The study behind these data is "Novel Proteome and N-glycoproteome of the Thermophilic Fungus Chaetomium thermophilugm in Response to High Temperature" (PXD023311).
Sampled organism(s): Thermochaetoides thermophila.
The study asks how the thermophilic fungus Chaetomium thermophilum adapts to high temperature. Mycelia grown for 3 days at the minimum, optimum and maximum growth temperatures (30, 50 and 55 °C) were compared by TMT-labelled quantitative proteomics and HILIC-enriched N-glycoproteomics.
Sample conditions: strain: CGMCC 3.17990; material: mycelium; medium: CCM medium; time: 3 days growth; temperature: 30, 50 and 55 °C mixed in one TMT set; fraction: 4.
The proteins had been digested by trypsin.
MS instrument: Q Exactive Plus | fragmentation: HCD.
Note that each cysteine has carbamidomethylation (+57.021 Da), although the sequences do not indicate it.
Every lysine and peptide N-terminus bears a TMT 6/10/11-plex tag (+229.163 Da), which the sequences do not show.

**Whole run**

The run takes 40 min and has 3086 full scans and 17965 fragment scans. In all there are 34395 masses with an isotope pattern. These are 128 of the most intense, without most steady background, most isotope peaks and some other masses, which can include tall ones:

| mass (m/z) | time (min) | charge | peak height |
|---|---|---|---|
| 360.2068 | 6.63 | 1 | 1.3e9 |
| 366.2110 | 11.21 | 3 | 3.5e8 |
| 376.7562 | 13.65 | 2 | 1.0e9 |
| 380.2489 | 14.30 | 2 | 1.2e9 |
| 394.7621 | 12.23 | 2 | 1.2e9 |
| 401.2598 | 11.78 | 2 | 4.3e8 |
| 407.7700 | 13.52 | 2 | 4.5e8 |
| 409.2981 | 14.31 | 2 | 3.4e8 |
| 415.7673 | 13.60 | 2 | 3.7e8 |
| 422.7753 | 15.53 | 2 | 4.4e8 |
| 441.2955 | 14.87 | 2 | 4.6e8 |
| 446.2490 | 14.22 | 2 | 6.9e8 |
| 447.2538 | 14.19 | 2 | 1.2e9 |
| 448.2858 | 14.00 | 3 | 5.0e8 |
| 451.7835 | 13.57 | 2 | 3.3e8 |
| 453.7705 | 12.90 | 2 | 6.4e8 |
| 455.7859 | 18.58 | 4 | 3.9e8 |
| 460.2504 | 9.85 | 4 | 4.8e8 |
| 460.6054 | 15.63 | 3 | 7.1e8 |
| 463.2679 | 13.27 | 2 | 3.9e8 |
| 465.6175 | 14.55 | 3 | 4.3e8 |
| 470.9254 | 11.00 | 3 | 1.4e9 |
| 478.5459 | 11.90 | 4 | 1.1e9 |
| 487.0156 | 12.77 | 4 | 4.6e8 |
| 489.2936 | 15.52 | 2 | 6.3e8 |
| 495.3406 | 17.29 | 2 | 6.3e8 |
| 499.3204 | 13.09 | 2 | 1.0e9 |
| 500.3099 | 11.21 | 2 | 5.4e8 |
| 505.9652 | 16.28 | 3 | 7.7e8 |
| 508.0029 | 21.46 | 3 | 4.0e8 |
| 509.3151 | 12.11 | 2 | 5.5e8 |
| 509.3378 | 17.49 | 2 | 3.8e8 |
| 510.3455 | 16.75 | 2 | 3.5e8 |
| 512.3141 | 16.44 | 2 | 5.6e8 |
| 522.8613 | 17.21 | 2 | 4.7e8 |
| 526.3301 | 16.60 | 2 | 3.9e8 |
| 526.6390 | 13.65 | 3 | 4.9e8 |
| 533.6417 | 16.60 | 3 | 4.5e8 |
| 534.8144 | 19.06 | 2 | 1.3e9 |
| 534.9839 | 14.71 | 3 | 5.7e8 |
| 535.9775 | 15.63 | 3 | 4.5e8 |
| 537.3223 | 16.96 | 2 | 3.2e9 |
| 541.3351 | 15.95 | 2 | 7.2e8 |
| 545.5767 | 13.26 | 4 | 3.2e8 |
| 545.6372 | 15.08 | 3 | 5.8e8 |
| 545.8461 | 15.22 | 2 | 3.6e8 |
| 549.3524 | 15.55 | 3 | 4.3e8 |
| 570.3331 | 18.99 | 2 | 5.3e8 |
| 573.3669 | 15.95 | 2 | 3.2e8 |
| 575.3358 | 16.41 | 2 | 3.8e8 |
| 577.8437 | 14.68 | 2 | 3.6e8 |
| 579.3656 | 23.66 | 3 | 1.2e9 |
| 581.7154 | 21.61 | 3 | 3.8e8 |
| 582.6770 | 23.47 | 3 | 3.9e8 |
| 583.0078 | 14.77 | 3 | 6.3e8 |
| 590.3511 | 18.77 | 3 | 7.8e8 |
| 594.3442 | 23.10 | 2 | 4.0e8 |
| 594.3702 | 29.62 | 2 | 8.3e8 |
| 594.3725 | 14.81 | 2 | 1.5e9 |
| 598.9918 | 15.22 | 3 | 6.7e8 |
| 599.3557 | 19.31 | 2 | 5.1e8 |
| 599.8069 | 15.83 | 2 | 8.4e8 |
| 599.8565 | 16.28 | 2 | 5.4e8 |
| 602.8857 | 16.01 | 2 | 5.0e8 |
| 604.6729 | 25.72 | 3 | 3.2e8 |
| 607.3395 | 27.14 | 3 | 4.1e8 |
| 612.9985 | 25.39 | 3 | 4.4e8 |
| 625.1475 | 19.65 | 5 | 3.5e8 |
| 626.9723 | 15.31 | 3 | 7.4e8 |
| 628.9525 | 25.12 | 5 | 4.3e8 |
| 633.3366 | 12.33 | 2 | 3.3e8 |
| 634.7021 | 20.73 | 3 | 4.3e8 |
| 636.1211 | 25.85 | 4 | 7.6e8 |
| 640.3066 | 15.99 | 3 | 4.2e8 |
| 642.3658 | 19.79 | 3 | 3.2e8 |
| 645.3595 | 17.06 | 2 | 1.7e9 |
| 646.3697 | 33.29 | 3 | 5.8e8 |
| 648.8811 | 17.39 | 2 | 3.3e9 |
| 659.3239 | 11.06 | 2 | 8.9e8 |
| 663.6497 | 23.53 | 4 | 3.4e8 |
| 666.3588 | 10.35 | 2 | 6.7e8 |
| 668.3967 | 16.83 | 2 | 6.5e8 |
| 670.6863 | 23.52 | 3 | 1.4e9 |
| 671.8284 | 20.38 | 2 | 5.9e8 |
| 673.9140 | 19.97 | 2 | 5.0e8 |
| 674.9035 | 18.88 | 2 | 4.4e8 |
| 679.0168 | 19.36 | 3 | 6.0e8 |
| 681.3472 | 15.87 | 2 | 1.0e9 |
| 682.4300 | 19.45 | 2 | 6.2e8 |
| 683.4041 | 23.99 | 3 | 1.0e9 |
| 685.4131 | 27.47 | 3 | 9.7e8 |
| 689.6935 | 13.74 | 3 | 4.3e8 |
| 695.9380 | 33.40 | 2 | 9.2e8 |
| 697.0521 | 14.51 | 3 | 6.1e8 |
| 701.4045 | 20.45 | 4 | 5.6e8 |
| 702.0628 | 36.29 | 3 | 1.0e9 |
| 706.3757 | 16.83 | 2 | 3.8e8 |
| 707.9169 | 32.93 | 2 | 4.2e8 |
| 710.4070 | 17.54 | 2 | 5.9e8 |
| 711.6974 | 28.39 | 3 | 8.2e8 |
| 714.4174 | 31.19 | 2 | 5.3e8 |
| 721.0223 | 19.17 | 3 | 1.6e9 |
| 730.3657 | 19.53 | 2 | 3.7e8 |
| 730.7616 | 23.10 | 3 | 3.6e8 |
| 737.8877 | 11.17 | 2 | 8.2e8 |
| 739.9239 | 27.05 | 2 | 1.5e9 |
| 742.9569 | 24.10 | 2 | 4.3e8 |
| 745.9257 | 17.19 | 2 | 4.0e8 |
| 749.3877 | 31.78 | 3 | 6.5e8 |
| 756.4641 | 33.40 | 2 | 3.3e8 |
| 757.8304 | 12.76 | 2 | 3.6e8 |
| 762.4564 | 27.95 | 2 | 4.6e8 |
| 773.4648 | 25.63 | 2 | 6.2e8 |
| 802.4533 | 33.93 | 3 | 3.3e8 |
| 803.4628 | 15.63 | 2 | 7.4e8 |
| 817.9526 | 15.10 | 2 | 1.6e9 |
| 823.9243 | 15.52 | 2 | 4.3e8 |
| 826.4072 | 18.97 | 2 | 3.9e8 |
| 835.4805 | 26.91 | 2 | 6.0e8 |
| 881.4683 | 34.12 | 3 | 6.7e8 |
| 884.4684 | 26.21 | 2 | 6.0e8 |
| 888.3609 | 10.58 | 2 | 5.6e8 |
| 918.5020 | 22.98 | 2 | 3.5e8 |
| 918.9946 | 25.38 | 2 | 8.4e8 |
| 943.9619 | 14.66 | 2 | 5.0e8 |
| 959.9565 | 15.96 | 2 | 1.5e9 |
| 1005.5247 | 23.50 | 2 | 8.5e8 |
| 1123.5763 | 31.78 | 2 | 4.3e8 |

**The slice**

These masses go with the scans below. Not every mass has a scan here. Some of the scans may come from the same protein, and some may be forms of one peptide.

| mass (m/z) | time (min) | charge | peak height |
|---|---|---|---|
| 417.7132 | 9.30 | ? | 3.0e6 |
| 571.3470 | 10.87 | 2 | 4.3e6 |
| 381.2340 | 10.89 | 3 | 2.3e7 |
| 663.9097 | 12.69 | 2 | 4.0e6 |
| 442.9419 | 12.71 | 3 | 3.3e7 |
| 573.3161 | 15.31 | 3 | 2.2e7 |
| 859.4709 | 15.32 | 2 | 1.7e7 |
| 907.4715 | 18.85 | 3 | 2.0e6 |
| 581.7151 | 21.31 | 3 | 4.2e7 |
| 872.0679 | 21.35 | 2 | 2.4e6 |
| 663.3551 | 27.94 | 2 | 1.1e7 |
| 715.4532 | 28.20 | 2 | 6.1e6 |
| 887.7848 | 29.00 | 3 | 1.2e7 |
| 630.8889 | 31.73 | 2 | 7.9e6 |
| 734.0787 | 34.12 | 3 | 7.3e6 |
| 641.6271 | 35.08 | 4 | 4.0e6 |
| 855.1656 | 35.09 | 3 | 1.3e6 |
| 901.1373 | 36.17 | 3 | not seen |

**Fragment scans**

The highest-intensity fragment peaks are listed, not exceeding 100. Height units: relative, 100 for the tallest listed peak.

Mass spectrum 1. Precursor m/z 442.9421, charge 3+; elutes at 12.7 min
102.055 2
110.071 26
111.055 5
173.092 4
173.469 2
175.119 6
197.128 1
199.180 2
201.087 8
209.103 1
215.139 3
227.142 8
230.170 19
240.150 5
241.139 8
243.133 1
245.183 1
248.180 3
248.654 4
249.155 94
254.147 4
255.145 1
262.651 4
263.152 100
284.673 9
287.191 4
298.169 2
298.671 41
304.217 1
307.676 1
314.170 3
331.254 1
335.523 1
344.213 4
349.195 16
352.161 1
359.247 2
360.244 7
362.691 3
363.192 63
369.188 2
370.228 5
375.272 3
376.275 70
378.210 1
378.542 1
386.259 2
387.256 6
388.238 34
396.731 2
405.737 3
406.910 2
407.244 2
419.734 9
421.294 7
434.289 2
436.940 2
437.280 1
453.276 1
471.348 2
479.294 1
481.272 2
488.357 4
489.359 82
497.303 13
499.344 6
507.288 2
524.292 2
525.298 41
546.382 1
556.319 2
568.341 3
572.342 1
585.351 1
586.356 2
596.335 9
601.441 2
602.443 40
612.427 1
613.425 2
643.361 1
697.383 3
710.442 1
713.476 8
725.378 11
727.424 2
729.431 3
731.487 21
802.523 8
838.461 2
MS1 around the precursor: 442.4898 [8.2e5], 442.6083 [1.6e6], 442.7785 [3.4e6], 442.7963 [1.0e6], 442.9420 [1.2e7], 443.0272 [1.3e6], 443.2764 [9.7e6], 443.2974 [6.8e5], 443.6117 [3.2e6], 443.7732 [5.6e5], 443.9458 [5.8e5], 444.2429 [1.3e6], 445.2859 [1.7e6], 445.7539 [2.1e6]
Suggested sequence: GTHAELLK (99%)
From: Uncharacterized protein (CTHT_0057800, G0SCM9, Chaetomium thermophilum)
Matched peaks: imm E = 102.055, imm H = 110.071, int(AE-28) = 173.092, int(AE) = 201.087, int(HA) = 209.103, int(EL-28) = 215.139, whole tag = 230.170, int(EL) = 243.133, y2^2 = 245.183, b3-18^2 = 254.147, b3^2 = 263.152, b1 = 287.191, b4^2 = 298.671, int(AEL) = 314.170, y1-17 = 359.247, a2 = 360.244, b5^2 = 363.192, b2-18 = 370.228, y1 = 376.275, b2 = 388.238, b6^2 = 419.734, p-18^3 = 436.940, y2-18 = 471.348, y2 = 489.359, a3 = 497.303, b3-18 = 507.288, b3 = 525.298, a4 = 568.341, b4 = 596.335, y3 = 602.443, a5 = 697.383, y4-18 = 713.476, b5 = 725.378, y4 = 731.487, y5 = 802.523, b6 = 838.461

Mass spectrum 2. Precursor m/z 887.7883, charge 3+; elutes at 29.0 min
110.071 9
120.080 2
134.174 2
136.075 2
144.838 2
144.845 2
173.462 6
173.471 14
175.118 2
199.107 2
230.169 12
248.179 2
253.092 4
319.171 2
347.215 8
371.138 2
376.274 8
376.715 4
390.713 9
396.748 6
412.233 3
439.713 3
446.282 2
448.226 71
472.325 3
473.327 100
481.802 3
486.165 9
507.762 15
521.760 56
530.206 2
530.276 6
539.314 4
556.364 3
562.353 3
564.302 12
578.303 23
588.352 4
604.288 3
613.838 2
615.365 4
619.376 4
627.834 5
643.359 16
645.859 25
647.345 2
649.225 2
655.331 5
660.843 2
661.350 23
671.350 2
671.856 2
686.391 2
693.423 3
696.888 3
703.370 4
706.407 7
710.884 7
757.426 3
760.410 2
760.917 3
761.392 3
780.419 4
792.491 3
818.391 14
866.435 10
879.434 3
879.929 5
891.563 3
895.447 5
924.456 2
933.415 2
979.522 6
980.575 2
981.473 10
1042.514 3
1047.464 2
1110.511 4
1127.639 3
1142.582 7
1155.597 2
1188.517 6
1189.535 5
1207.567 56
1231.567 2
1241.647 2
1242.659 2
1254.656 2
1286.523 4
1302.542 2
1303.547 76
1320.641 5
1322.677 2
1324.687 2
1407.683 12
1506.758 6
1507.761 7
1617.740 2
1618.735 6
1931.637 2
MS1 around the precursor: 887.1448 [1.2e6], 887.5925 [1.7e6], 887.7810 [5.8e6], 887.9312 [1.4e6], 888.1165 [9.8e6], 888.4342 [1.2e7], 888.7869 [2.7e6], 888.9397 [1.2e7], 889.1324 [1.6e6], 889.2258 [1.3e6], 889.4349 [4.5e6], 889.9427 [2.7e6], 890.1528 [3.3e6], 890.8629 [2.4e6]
Suggested sequence: DANIHDFIVSLPEGYNTNIGSR (99%)
From: Uncharacterized protein (CTHT_0057800, G0SCM9, Chaetomium thermophilum)
Matched peaks: imm H = 110.071, imm F = 120.080, imm Y = 136.075, y1 = 175.118, whole tag = 230.169, y3 = 319.171, b5^2 = 390.713, b6-17^2 = 439.713, b6^2 = 448.226, b7^2 = 521.760, b3 = 530.276, b8^2 = 578.303, y11^2 = 604.288, a4 = 615.365, b9^2 = 627.834, b4 = 643.359, y6 = 647.345, b10^2 = 671.350, b10^2 13C = 671.856, y7 = 761.392, b5 = 780.419, b6 = 895.447, y8 = 924.456, y9 = 981.473, b7 = 1042.514, y10 = 1110.511, b8 = 1155.597, y11 = 1207.567, b9 = 1254.656, y12 = 1320.641, y13 = 1407.683, y14 = 1506.758, y14 13C = 1507.761

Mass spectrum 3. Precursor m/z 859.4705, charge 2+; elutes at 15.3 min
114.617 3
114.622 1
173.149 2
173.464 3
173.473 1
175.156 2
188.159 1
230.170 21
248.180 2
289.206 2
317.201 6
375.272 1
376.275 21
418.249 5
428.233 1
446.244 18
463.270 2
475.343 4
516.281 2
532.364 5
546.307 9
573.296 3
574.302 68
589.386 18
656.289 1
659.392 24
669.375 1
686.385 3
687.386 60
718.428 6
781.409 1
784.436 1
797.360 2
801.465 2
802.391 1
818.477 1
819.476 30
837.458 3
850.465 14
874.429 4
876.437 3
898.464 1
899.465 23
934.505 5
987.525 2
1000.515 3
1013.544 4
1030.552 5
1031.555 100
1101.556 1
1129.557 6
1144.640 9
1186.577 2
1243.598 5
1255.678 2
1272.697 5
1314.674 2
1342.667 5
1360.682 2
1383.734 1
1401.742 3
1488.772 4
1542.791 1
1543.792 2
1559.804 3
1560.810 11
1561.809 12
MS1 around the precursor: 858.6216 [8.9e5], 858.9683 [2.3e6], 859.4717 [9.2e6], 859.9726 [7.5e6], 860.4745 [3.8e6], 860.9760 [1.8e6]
Suggested sequence: SEQIPDTEGGVK (99%)
From: Uncharacterized protein (CTHT_0057800, G0SCM9, Chaetomium thermophilum)
Matched peaks: whole tag = 230.170, a1 = 289.206, b1 = 317.201, y1 = 376.275, a2 = 418.249, b2-18 = 428.233, b2 = 446.244, y2 = 475.343, y8^2 = 516.281, y3 = 532.364, a3 = 546.307, b3 = 574.302, y4 = 589.386, a4 = 659.392, b4-18 = 669.375, b4 = 687.386, y5 = 718.428, b5 = 784.436, y6-18 = 801.465, y6 = 819.476, p-18^2 = 850.465, b6 = 899.465, y7 = 934.505, b7 = 1000.515, y8-18 = 1013.544, y8 = 1031.555, a8 = 1101.556, b8 = 1129.557, y9 = 1144.640, b9 = 1186.577, b10 = 1243.598, y10-17 = 1255.678, y10 = 1272.697, a11 = 1314.674, b11 = 1342.667, y11-18 = 1383.734, y11 = 1401.742

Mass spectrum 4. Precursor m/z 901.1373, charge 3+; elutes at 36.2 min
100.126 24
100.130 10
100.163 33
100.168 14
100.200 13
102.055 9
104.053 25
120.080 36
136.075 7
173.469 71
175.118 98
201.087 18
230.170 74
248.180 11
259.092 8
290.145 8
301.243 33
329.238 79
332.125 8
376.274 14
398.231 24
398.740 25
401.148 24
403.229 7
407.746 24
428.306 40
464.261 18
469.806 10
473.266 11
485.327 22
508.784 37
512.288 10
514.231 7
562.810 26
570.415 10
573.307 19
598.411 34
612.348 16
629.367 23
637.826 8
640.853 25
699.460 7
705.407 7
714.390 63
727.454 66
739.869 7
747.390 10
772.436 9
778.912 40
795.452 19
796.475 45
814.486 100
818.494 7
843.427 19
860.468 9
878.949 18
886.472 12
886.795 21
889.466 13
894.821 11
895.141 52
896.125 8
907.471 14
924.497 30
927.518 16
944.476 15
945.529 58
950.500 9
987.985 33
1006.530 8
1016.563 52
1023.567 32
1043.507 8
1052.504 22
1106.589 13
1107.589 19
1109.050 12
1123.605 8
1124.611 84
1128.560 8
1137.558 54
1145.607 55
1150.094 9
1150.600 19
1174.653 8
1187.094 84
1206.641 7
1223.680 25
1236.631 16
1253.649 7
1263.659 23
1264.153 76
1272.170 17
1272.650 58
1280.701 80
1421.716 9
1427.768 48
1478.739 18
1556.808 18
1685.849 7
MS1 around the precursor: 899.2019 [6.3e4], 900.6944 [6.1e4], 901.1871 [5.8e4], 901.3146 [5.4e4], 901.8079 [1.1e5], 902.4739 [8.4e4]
Suggested sequence: LSLGEETGEELLEEEDIGAVLAR (80%)
From: Uncharacterized protein (CTHT_0057800, G0SCM9, Chaetomium thermophilum), if the peptide is right
Matched peaks: imm E = 102.055, y1 = 175.118, whole tag = 230.170, y8-18^2 = 398.740, y8^2 = 407.746, y7 = 699.460, y13^2 = 714.390, y14^2 = 778.912, y8-18 = 796.475, y8 = 814.486, y15^2 = 843.427, p-18^3 = 895.141, b8 = 1016.563, b9 = 1145.607, y13 = 1427.768, y14 = 1556.808, y15 = 1685.849

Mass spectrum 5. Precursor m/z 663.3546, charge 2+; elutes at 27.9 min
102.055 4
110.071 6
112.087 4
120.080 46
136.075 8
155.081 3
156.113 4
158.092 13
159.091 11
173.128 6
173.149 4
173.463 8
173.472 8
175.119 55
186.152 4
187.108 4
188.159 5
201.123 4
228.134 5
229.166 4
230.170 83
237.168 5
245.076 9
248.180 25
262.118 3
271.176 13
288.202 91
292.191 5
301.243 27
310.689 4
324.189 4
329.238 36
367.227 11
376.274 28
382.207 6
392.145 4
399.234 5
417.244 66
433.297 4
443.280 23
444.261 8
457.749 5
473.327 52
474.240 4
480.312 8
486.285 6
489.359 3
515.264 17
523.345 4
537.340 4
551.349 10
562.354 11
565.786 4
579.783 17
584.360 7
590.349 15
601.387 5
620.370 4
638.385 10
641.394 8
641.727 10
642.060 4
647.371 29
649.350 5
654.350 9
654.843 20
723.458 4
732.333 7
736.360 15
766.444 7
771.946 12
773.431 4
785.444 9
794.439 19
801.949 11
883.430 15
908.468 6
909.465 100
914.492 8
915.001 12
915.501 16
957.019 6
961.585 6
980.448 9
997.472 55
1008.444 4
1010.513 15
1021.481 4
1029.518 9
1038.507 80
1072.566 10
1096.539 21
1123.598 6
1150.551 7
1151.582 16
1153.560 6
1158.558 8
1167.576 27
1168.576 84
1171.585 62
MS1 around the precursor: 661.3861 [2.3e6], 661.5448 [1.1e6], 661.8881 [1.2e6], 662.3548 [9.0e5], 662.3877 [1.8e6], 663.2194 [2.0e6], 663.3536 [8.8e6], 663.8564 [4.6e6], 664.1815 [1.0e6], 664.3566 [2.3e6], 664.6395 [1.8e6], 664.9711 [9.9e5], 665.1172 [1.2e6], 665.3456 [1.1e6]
Suggested sequence: VNFGFDELR (99%)
From: Kinetochore protein SPC25 (CTHT_0002500, G0RZC7, Chaetomium thermophilum)
Matched peaks: imm E = 102.055, imm R-17 = 112.087, imm F = 120.080, y1-17 = 158.092, y1 = 175.119, whole tag = 230.170, int(DE) = 245.076, int(NF) = 262.118, y2-17 = 271.176, y2 = 288.202, a1 = 301.243, b1 = 329.238, int(FDE) = 392.145, y3-18 = 399.234, y3 = 417.244, b2 = 443.280, a3 = 562.354, b3 = 590.349, b4 = 647.371, p-18^2 = 654.350, p-17^2 = 654.843, y6 = 736.360, a5 = 766.444, b5 = 794.439, y7 = 883.430, b6 = 909.465, y8-17 = 980.448, y8 = 997.472, a7 = 1010.513, b7-17 = 1021.481, b7 = 1038.507, a8 = 1123.598, b8 = 1151.582

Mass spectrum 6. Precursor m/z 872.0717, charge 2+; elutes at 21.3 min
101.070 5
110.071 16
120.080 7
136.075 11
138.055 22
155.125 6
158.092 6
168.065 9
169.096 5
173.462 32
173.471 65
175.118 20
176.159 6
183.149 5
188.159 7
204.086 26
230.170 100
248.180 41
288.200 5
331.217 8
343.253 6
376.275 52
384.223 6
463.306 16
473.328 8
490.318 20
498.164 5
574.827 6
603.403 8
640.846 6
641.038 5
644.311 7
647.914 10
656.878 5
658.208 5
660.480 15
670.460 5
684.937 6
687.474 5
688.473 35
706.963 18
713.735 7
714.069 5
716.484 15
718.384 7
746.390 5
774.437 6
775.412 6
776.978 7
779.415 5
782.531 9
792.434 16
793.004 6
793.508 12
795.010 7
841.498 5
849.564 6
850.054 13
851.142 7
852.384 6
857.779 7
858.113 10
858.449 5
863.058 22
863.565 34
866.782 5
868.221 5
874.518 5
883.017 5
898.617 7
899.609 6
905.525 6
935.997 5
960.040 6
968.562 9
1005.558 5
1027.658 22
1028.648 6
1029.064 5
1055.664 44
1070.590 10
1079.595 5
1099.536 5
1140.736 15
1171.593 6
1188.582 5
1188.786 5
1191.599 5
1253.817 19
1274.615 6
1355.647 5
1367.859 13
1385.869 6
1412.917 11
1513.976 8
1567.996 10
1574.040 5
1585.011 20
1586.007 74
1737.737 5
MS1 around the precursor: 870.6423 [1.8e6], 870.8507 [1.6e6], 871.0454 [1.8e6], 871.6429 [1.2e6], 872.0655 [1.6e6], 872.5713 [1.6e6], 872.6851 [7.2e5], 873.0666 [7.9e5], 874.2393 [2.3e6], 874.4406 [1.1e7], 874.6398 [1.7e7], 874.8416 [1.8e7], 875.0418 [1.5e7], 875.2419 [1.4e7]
Suggested sequence: TKPLELINK (99%)
From: Phosphatidylinositol transfer protein SFH5 (CTHT_0000520, G0RXV4, Chaetomium thermophilum)
Matched peaks: whole tag = 230.170, b1 = 331.217, y1 = 376.275, y2 = 490.318, y3 = 603.403, a2 = 660.480, b2-18 = 670.460, b2 = 688.473, y8^2 = 706.963, y4 = 716.484, p-18^2 = 863.058, p-18^2 13C = 863.565, b4 = 898.617, b5 = 1027.658, y7 = 1055.664, b6 = 1140.736, b7 = 1253.817, b8 = 1367.859, y8 = 1412.917

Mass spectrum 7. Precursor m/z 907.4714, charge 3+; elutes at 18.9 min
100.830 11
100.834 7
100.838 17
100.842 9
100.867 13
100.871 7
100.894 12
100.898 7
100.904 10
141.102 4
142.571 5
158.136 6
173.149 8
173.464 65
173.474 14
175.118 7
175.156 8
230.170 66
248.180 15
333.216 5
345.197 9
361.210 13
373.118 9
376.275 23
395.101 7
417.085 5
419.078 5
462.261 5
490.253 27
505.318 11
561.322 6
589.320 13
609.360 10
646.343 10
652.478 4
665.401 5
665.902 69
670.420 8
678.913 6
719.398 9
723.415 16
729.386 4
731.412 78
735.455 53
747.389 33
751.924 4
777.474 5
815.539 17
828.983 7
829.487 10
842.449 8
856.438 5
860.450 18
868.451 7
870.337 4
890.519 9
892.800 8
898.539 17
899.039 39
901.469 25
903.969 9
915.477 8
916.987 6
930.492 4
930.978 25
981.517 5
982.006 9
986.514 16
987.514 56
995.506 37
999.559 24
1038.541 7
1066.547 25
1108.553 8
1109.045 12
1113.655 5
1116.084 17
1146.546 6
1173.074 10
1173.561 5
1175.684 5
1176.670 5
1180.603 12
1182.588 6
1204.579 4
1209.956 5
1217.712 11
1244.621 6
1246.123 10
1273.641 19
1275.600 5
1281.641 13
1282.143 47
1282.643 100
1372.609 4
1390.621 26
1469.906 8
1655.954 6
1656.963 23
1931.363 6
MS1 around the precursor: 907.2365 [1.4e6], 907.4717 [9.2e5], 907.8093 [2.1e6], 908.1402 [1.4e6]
Suggested sequence: MEVGTPAACEDIKEPEEK (99%)
From: Glucosidase 2 subunit beta (CTHT_0046400, G0S9M2, Chaetomium thermophilum)
Matched peaks: whole tag = 230.170, a1 = 333.216, b1 = 361.210, y1 = 376.275, a2 = 462.261, b2 = 490.253, y2 = 505.318, a3 = 561.322, b3 = 589.320, y6^2 = 609.360, b4 = 646.343, y7^2 = 665.902, a5 = 719.398, y8^2 = 723.415, b5-18 = 729.386, y4 = 731.412, b5 = 747.389, y5-18 = 842.449, y5 = 860.450, p-18^3 = 901.469, b7 = 915.477, b13^2 = 930.978, b8 = 986.514, y13^2 = 987.514, b14^2 = 995.506, y15^2 = 1066.547, b16^2 = 1108.553, b16^2 13C = 1109.045, y16^2 = 1116.084, b9 = 1146.546, b17^2 = 1173.074, y17^2 = 1180.603, y6 = 1217.712, b10 = 1275.600, b11-18 = 1372.609, b11 = 1390.621

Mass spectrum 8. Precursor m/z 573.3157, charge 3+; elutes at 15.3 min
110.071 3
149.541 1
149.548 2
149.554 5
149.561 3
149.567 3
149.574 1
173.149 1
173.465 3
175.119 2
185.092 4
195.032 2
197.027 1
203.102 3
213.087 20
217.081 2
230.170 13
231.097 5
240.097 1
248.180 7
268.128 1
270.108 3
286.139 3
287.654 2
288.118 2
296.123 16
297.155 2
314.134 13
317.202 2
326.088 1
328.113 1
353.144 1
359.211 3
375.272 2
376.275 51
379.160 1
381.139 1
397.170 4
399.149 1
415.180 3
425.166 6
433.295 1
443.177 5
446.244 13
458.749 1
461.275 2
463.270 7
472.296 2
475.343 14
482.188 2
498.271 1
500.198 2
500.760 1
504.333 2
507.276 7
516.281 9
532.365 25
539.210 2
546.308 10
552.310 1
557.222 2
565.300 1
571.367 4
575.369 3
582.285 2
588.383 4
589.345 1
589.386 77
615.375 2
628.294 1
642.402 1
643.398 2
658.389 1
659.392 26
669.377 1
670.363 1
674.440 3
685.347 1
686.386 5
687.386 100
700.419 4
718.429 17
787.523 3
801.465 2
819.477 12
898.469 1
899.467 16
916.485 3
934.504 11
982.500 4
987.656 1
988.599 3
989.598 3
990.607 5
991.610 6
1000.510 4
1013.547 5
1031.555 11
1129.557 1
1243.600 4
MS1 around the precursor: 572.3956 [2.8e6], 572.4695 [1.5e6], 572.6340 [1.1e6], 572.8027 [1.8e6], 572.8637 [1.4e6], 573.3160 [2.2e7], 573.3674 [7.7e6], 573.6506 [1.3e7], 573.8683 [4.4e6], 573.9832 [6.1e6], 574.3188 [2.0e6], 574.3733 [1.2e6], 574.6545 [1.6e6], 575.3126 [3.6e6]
The same neutral mass as scan 3, at another charge and at about the same time. Shared peaks include that scan's y2, y3, y4, y5, y6, y7, y8 and y8^2.
Suggested sequence: SEQIPDTEGGVK (99%)
From: Uncharacterized protein (CTHT_0057800, G0SCM9, Chaetomium thermophilum)
Matched peaks: int(PD-28) = 185.092, int(TE-28) = 203.102, int(PD) = 213.087, int(DT) = 217.081, whole tag = 230.170, int(TE) = 231.097, int(TEG-18) = 270.108, int(TEG) = 288.118, int(PDT-18) = 296.123, int(PDT) = 314.134, b1 = 317.202, y1 = 376.275, int(PDTE) = 443.177, b2 = 446.244, y7-18^2 = 458.749, y2 = 475.343, int(PDTEG) = 500.198, y8-18^2 = 507.276, y8^2 = 516.281, y3 = 532.365, a3 = 546.308, int(PDTEGG) = 557.222, y4 = 589.386, a4 = 659.392, b4-18 = 669.377, b4-17 = 670.363, b4 = 687.386, y5-18 = 700.419, y5 = 718.429, y6-18 = 801.465, y6 = 819.477, b6 = 899.467, y7-18 = 916.485, y7 = 934.504, b7-18 = 982.500, b7 = 1000.510, y8-18 = 1013.547, y8 = 1031.555, b8 = 1129.557, b10 = 1243.600

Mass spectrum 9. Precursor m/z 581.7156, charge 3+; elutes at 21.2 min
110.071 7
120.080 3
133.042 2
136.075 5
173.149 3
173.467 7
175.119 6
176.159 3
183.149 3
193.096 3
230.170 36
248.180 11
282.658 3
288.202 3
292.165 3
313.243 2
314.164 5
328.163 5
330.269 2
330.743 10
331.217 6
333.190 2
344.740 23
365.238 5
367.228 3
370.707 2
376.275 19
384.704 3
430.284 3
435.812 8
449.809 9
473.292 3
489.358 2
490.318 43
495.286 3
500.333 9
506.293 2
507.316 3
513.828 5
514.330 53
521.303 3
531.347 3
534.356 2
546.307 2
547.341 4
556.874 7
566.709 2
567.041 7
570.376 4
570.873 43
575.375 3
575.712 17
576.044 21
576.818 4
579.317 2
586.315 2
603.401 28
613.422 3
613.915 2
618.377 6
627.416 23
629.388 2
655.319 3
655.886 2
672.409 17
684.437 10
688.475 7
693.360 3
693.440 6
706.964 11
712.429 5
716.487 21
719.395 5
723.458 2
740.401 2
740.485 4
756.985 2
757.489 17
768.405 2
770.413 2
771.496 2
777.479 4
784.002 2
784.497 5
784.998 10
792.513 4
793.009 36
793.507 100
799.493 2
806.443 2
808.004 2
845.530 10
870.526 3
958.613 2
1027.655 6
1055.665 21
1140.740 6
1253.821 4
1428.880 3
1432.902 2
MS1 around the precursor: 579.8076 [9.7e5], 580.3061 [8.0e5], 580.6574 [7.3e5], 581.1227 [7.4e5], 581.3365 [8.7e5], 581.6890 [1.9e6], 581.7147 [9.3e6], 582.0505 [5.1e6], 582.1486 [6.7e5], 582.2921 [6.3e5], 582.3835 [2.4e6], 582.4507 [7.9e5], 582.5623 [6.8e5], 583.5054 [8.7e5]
The same neutral mass as scan 6, at another charge and at about the same time. Shared peaks include scan 6's b6, b7, y1, y2, y3, y4, y7 and y8^2.
Suggested sequence: TKPLELINK (99%)
From: Phosphatidylinositol transfer protein SFH5 (CTHT_0000520, G0RXV4, Chaetomium thermophilum)
Matched peaks: whole tag = 230.170, b1 = 331.217, b2^2 = 344.740, y1 = 376.275, b4^2 = 449.809, y2-17 = 473.292, y2 = 490.318, b5^2 = 514.330, b6^2 = 570.873, p-18^3 = 575.712, p-17^3 = 576.044, y3 = 603.401, b7^2 = 627.416, b8^2 = 684.437, b2 = 688.475, y8^2 = 706.964, y4 = 716.487, y5 = 845.530, y6 = 958.613, b5 = 1027.655, y7 = 1055.665, b6 = 1140.740, b7 = 1253.821

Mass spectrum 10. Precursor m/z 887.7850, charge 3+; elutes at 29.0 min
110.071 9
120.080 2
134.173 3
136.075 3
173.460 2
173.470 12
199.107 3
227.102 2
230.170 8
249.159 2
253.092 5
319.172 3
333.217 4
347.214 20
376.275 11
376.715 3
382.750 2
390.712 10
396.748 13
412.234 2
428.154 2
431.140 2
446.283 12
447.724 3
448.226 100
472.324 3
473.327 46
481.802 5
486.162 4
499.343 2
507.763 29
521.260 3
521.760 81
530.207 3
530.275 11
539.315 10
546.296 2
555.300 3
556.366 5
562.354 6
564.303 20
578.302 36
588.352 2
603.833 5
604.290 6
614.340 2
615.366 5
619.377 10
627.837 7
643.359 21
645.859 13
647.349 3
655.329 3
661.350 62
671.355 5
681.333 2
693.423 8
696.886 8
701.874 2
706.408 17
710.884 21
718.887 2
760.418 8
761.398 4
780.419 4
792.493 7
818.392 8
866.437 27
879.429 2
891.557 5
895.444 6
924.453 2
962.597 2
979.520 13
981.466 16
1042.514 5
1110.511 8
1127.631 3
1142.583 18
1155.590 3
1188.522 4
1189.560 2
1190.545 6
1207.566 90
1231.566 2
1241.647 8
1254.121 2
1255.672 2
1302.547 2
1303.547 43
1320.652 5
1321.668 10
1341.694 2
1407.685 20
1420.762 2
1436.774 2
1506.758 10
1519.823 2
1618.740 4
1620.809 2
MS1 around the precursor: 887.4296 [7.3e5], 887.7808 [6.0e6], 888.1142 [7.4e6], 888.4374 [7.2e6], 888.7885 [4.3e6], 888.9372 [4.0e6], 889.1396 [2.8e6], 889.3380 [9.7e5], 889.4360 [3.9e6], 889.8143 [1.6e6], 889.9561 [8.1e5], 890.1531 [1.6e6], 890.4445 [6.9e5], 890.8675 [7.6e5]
Same precursor as scan 2 and at about the same time. Shared peaks include scan 2's y8, y9, y10, y11, y11^2, y12, y13 and y14.
Suggested sequence: DANIHDFIVSLPEGYNTNIGSR (99%)
From: Uncharacterized protein (CTHT_0057800, G0SCM9, Chaetomium thermophilum)
Matched peaks: imm H = 110.071, imm F = 120.080, imm Y = 136.075, int(PE-28) = 199.107, int(PE) = 227.102, whole tag = 230.170, int(HD) = 253.092, y3 = 319.172, b5^2 = 390.712, b6^2 = 448.226, b7^2 = 521.760, b3 = 530.275, y5 = 546.296, b8^2 = 578.302, y11^2 = 604.290, a4 = 615.366, b9^2 = 627.837, b4 = 643.359, y6 = 647.349, b10^2 = 671.355, b11-18^2 = 718.887, b5 = 780.419, b6 = 895.444, y8 = 924.453, y9 = 981.466, b7 = 1042.514, y10 = 1110.511, b8 = 1155.590, y11-18 = 1189.560, y11-17 = 1190.545, y11 = 1207.566, y12 = 1320.652, b10 = 1341.694, y13 = 1407.685, b11-18 = 1436.774, y14 = 1506.758

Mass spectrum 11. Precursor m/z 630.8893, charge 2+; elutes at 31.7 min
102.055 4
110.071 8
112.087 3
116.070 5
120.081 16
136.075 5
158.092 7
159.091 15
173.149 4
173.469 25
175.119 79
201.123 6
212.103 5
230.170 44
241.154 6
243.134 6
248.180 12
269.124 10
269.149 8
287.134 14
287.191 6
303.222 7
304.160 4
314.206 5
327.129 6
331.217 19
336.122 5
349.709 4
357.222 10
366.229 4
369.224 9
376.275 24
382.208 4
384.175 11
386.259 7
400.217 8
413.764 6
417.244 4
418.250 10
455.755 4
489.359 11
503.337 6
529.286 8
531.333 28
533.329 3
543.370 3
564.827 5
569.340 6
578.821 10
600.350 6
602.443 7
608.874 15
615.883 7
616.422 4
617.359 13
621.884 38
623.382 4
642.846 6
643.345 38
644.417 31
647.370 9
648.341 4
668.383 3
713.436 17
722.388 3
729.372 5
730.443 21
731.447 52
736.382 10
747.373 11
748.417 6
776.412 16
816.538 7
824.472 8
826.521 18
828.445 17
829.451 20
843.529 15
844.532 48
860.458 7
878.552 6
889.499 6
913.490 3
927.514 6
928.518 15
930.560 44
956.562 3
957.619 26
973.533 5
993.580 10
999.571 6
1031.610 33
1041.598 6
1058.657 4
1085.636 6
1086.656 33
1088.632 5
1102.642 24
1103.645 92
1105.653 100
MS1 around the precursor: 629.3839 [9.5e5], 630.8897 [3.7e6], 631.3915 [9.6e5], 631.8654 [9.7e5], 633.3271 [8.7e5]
Suggested sequence: TSIISLLER (99%)
From: Uncharacterized protein (CTHT_0057800, G0SCM9, Chaetomium thermophilum)
Matched peaks: imm E = 102.055, imm R-17 = 112.087, y1-17 = 158.092, y1 = 175.119, whole tag = 230.170, y2-17 = 287.134, a1 = 303.222, y2 = 304.160, int(SII) = 314.206, b1 = 331.217, y3-17 = 400.217, y3 = 417.244, b2 = 418.250, a3 = 503.337, b3 = 531.333, a4 = 616.422, y5 = 617.359, p-18^2 = 621.884, b4 = 644.417, b5-18 = 713.436, y6 = 730.443, b5 = 731.447, a6 = 816.538, b6-18 = 826.521, y7 = 843.529, b6 = 844.532, y8 = 930.560, b7 = 957.619, a8 = 1058.657, b8 = 1086.656

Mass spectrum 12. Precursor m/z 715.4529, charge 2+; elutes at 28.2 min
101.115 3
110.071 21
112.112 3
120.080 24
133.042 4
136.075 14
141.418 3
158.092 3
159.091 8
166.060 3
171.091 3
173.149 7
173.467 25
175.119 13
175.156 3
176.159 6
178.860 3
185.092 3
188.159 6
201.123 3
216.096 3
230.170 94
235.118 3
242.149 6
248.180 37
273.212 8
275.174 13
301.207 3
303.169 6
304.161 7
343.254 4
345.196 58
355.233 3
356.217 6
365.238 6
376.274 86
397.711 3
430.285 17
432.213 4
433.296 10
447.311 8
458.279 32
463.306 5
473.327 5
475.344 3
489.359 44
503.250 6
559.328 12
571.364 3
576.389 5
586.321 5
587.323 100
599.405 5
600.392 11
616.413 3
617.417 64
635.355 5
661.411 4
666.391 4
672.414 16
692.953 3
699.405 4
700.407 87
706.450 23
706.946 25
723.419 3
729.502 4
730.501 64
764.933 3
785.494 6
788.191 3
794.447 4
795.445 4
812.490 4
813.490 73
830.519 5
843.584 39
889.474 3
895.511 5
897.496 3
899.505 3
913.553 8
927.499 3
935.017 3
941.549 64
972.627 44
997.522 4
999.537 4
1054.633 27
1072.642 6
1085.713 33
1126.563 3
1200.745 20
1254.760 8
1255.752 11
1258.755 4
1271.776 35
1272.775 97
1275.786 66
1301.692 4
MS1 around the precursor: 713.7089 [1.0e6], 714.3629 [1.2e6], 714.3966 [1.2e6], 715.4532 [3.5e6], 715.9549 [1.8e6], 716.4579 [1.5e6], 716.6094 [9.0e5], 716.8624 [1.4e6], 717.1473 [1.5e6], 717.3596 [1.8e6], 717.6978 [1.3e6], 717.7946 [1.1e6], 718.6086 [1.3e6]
Suggested sequence: DIEIIQLK (99%)
From: Kinetochore protein SPC25 (CTHT_0002500, G0RZC7, Chaetomium thermophilum)
Matched peaks: whole tag = 230.170, int(IQ) = 242.149, b1 = 345.196, int(IIQ) = 355.233, int(IEI) = 356.217, y1 = 376.274, a2 = 430.285, b2 = 458.279, y2 = 489.359, a3 = 559.328, b3 = 587.323, y3-18 = 599.405, y3-17 = 600.392, y3 = 617.417, a4 = 672.414, b4 = 700.407, p-18^2 = 706.450, p-17^2 = 706.946, y4 = 730.501, a5 = 785.494, b5 = 813.490, y5 = 843.584, a6 = 913.553, b6 = 941.549, y6 = 972.627, b7 = 1054.633, y7 = 1085.713

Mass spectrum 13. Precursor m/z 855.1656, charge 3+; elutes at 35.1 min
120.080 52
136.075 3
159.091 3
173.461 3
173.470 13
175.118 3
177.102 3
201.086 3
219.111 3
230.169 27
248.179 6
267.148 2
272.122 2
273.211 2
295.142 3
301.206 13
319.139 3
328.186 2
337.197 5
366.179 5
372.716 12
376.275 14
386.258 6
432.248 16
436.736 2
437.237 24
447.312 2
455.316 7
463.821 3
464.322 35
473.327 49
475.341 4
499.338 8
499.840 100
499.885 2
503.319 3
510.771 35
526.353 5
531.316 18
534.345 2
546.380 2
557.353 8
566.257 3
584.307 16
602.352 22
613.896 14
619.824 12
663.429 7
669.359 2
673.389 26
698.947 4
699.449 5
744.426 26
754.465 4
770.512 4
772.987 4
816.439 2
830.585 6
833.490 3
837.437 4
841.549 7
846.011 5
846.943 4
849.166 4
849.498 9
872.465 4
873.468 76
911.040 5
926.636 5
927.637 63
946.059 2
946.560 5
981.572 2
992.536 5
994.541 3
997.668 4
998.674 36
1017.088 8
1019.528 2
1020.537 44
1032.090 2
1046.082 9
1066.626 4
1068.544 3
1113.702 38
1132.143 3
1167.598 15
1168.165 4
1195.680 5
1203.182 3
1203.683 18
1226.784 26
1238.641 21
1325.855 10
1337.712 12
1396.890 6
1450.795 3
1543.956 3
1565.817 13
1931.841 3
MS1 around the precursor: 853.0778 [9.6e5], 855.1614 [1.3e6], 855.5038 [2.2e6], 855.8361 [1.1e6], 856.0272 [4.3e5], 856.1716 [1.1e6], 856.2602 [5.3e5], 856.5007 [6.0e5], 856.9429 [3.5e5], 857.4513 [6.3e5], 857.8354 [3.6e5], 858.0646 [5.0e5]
Suggested sequence: AMVAAAEFFAVIDAPKPK (99%)
From: Uncharacterized protein (CTHT_0057800, G0SCM9, Chaetomium thermophilum)
Matched peaks: imm F = 120.080, int(AE) = 201.086, int(FA) = 219.111, whole tag = 230.169, int(FF-28) = 267.148, int(AAE) = 272.122, a1 = 273.211, int(FF) = 295.142, b1 = 301.206, int(VID) = 328.186, int(FFA) = 366.179, y1 = 376.275, b2 = 432.248, y2-18 = 455.316, y4^2 = 464.322, y2 = 473.327, y5^2 = 499.840, a3 = 503.319, int(APK) = 526.353, b3 = 531.316, y6^2 = 557.353, b4 = 602.352, y7^2 = 613.896, y8^2 = 663.429, b5 = 673.389, y9^2 = 698.947, y9^2 13C = 699.449, b6 = 744.426, y3 = 830.585, y11^2 = 846.011, p-18^3 = 849.166, p-17^3 = 849.498, b7 = 873.468, y4 = 927.637, y13^2 = 946.059, y13^2 13C = 946.560, y14^2 = 981.572, a8 = 992.536, y5 = 998.674, y15^2 = 1017.088, b8 = 1020.537, b16^2 = 1046.082, y16^2 = 1066.626, y6 = 1113.702, y17^2 = 1132.143, b9 = 1167.598, y7 = 1226.784, b10 = 1238.641, y8 = 1325.855, b11 = 1337.712, y9 = 1396.890, b12 = 1450.795, y10 = 1543.956, b13 = 1565.817

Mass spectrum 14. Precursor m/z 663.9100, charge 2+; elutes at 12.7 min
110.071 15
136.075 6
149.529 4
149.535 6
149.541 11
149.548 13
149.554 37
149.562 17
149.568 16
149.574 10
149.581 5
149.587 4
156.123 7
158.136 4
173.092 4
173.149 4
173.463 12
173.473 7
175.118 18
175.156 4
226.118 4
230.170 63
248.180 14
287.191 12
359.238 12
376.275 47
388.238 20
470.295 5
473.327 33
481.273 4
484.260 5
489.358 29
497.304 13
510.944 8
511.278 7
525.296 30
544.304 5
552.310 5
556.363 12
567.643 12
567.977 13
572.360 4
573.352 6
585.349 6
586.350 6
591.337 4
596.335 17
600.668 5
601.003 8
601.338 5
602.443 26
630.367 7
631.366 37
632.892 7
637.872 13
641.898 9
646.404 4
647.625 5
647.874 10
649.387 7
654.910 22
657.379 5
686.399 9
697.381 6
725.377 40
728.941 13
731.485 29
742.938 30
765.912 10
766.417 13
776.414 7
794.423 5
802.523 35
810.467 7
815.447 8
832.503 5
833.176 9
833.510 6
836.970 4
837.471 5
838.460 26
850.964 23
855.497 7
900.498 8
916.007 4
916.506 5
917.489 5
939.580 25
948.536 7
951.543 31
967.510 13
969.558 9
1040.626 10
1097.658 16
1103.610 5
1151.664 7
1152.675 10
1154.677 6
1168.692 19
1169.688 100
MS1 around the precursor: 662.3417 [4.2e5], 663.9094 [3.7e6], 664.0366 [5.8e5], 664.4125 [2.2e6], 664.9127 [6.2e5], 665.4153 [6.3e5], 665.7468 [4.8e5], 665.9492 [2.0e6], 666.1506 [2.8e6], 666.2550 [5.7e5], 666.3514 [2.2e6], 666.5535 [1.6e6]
Same neutral mass as scan 1, in a different charge state and at about the same time. Recurring here: scan 1's b4, b5, b6, y1, y2, y3, y4 and y5.
Suggested sequence: GTHAELLK (99%)
From: Uncharacterized protein (CTHT_0057800, G0SCM9, Chaetomium thermophilum)
Matched peaks: imm H = 110.071, whole tag = 230.170, b1 = 287.191, y1 = 376.275, b2 = 388.238, y6^2 = 470.295, y2 = 489.358, a3 = 497.304, b3 = 525.296, b4 = 596.335, y3 = 602.443, p-18^2 = 654.910, a5 = 697.381, b5 = 725.377, y4 = 731.485, y5 = 802.523, a6 = 810.467, b6 = 838.460, y6 = 939.580, b7 = 951.543, y7 = 1040.626

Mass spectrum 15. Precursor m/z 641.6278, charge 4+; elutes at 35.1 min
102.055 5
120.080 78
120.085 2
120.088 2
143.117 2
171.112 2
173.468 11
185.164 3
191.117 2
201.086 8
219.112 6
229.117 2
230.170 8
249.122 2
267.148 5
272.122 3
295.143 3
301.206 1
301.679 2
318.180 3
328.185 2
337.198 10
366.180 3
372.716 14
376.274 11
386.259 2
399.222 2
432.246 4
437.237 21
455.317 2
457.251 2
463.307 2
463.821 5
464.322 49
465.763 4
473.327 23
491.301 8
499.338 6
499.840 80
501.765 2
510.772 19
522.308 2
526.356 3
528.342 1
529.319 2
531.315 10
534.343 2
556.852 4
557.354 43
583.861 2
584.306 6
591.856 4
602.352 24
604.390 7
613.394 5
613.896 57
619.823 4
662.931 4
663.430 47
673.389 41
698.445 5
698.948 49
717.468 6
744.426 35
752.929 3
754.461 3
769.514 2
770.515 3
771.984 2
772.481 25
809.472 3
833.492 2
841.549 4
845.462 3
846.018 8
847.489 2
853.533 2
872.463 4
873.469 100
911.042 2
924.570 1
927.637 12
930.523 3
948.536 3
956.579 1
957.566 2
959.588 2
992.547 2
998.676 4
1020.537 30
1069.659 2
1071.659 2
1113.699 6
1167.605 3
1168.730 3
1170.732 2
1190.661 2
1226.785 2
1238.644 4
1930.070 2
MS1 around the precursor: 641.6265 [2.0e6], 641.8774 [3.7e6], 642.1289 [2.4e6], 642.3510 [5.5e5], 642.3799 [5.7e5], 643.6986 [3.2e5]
The same neutral mass as scan 13, at another charge and at about the same time. Shared peaks include scan 13's y5^2, y6, y6^2, y7, y7^2, y8^2, y9^2 and y11^2.
Suggested sequence: AMVAAAEFFAVIDAPKPK (99%)
From: Uncharacterized protein (CTHT_0057800, G0SCM9, Chaetomium thermophilum)
Matched peaks: imm E = 102.055, imm F = 120.080, int(VA-28) = 143.117, int(VA) = 171.112, int(FA-28) = 191.117, int(AE) = 201.086, int(FA) = 219.112, int(ID) = 229.117, whole tag = 230.170, int(FF-28) = 267.148, int(AAE) = 272.122, int(FF) = 295.143, b1 = 301.206, int(FAV) = 318.180, int(VID) = 328.185, int(FFA) = 366.180, y1 = 376.274, int(AVID) = 399.222, b2 = 432.246, y2-18 = 455.317, y4^2 = 464.322, y2 = 473.327, y5^2 = 499.840, int(APK) = 526.356, b3 = 531.315, y6^2 = 557.354, b4 = 602.352, y7^2 = 613.896, y8^2 = 663.430, b5 = 673.389, y9^2 = 698.948, b6 = 744.426, y10^2 = 772.481, y11^2 = 846.018, b7 = 873.469, y4 = 927.637, a8 = 992.547, y5 = 998.676, b8 = 1020.537, y6 = 1113.699, b9 = 1167.605, y7 = 1226.785, b10 = 1238.644

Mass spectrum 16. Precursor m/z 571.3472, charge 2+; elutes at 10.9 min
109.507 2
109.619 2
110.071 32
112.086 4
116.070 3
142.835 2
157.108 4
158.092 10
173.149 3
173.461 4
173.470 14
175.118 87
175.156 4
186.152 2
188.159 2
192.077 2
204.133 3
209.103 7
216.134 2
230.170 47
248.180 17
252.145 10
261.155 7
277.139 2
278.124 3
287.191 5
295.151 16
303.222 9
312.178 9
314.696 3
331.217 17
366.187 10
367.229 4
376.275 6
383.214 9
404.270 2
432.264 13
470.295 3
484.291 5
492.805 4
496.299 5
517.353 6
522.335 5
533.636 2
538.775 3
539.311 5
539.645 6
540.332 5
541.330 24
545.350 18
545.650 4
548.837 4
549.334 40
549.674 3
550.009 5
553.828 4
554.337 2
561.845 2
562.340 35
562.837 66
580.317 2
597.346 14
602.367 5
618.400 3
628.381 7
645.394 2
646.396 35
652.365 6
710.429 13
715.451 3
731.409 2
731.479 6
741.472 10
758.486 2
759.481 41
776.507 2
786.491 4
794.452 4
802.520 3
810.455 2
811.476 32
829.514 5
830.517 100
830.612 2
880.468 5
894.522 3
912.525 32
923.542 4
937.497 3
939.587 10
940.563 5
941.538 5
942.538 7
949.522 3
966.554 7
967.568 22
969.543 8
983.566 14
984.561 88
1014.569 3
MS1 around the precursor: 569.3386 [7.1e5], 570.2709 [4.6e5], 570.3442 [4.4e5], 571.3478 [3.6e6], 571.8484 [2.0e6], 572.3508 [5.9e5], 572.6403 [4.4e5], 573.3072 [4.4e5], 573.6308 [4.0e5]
Suggested sequence: TTITIAHR (99%)
From: Uncharacterized protein (CTHT_0057800, G0SCM9, Chaetomium thermophilum)
Matched peaks: imm H = 110.071, imm R-17 = 112.086, y1-18 = 157.108, y1-17 = 158.092, y1 = 175.118, int(AH) = 209.103, whole tag = 230.170, y2-17 = 295.151, a1 = 303.222, y2 = 312.178, b1 = 331.217, y3-17 = 366.187, y3 = 383.214, a2 = 404.270, b2 = 432.264, b7^2 = 484.291, y4 = 496.299, a3 = 517.353, b3 = 545.350, p-18^2 = 562.340, p-17^2 = 562.837, y5-17 = 580.317, y5 = 597.346, a4 = 618.400, b4-18 = 628.381, b4 = 646.396, y6 = 710.429, a5 = 731.479, b5-18 = 741.472, b5 = 759.481, y7-17 = 794.452, a6 = 802.520, y7 = 811.476, b6 = 830.517, b7 = 967.568

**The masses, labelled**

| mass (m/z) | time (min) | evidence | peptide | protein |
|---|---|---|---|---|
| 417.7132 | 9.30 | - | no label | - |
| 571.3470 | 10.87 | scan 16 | TTITIAHR | Uncharacterized protein (G0SCM9) |
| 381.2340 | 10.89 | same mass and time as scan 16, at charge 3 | TTITIAHR | Uncharacterized protein (G0SCM9) |
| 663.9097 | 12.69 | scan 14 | GTHAELLK | Uncharacterized protein (G0SCM9) |
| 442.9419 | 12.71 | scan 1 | GTHAELLK | Uncharacterized protein (G0SCM9) |
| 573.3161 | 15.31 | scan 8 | SEQIPDTEGGVK | Uncharacterized protein (G0SCM9) |
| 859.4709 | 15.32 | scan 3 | SEQIPDTEGGVK | Uncharacterized protein (G0SCM9) |
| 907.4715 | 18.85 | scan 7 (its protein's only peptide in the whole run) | MEVGTPAACEDIKEPEEK | Glucosidase 2 subunit beta (G0S9M2) (rests on one peptide) |
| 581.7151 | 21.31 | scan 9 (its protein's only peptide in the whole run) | TKPLELINK | Phosphatidylinositol transfer protein SFH5 (G0RXV4) (rests on one peptide) |
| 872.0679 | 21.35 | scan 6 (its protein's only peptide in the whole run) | TKPLELINK | Phosphatidylinositol transfer protein SFH5 (G0RXV4) (rests on one peptide) |
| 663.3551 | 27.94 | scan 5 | VNFGFDELR | Kinetochore protein SPC25 (G0RZC7) |
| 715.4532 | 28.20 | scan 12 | DIEIIQLK | Kinetochore protein SPC25 (G0RZC7) |
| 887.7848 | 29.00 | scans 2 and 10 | DANIHDFIVSLPEGYNTNIGSR | Uncharacterized protein (G0SCM9) |
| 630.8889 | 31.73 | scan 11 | TSIISLLER | Uncharacterized protein (G0SCM9) |
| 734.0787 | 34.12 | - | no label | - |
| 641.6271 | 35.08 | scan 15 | AMVAAAEFFAVIDAPKPK | Uncharacterized protein (G0SCM9) |
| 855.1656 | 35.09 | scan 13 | AMVAAAEFFAVIDAPKPK | Uncharacterized protein (G0SCM9) |
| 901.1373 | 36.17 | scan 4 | LSLGEETGEELLEEEDIGAVLAR (uncertain) | Uncharacterized protein (G0SCM9), if the peptide is right |

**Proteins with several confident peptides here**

- Scans 1, 2, 3, 8, 10, 11, 13, 14, 15 and 16: 6 peptides of Uncharacterized protein (CTHT_0057800, G0SCM9, Chaetomium thermophilum). These scans cover residues 366-383, 643-650, 1069-1080, 1122-1130, 1196-1217 and 1300-1307 of its 1323 residues. Scan 4 may belong here too.
- Scans 5 and 12: 2 peptides of Kinetochore protein SPC25 (CTHT_0002500, G0RZC7, Chaetomium thermophilum). These scans cover residues 29-37 and 82-89 of its 255 residues.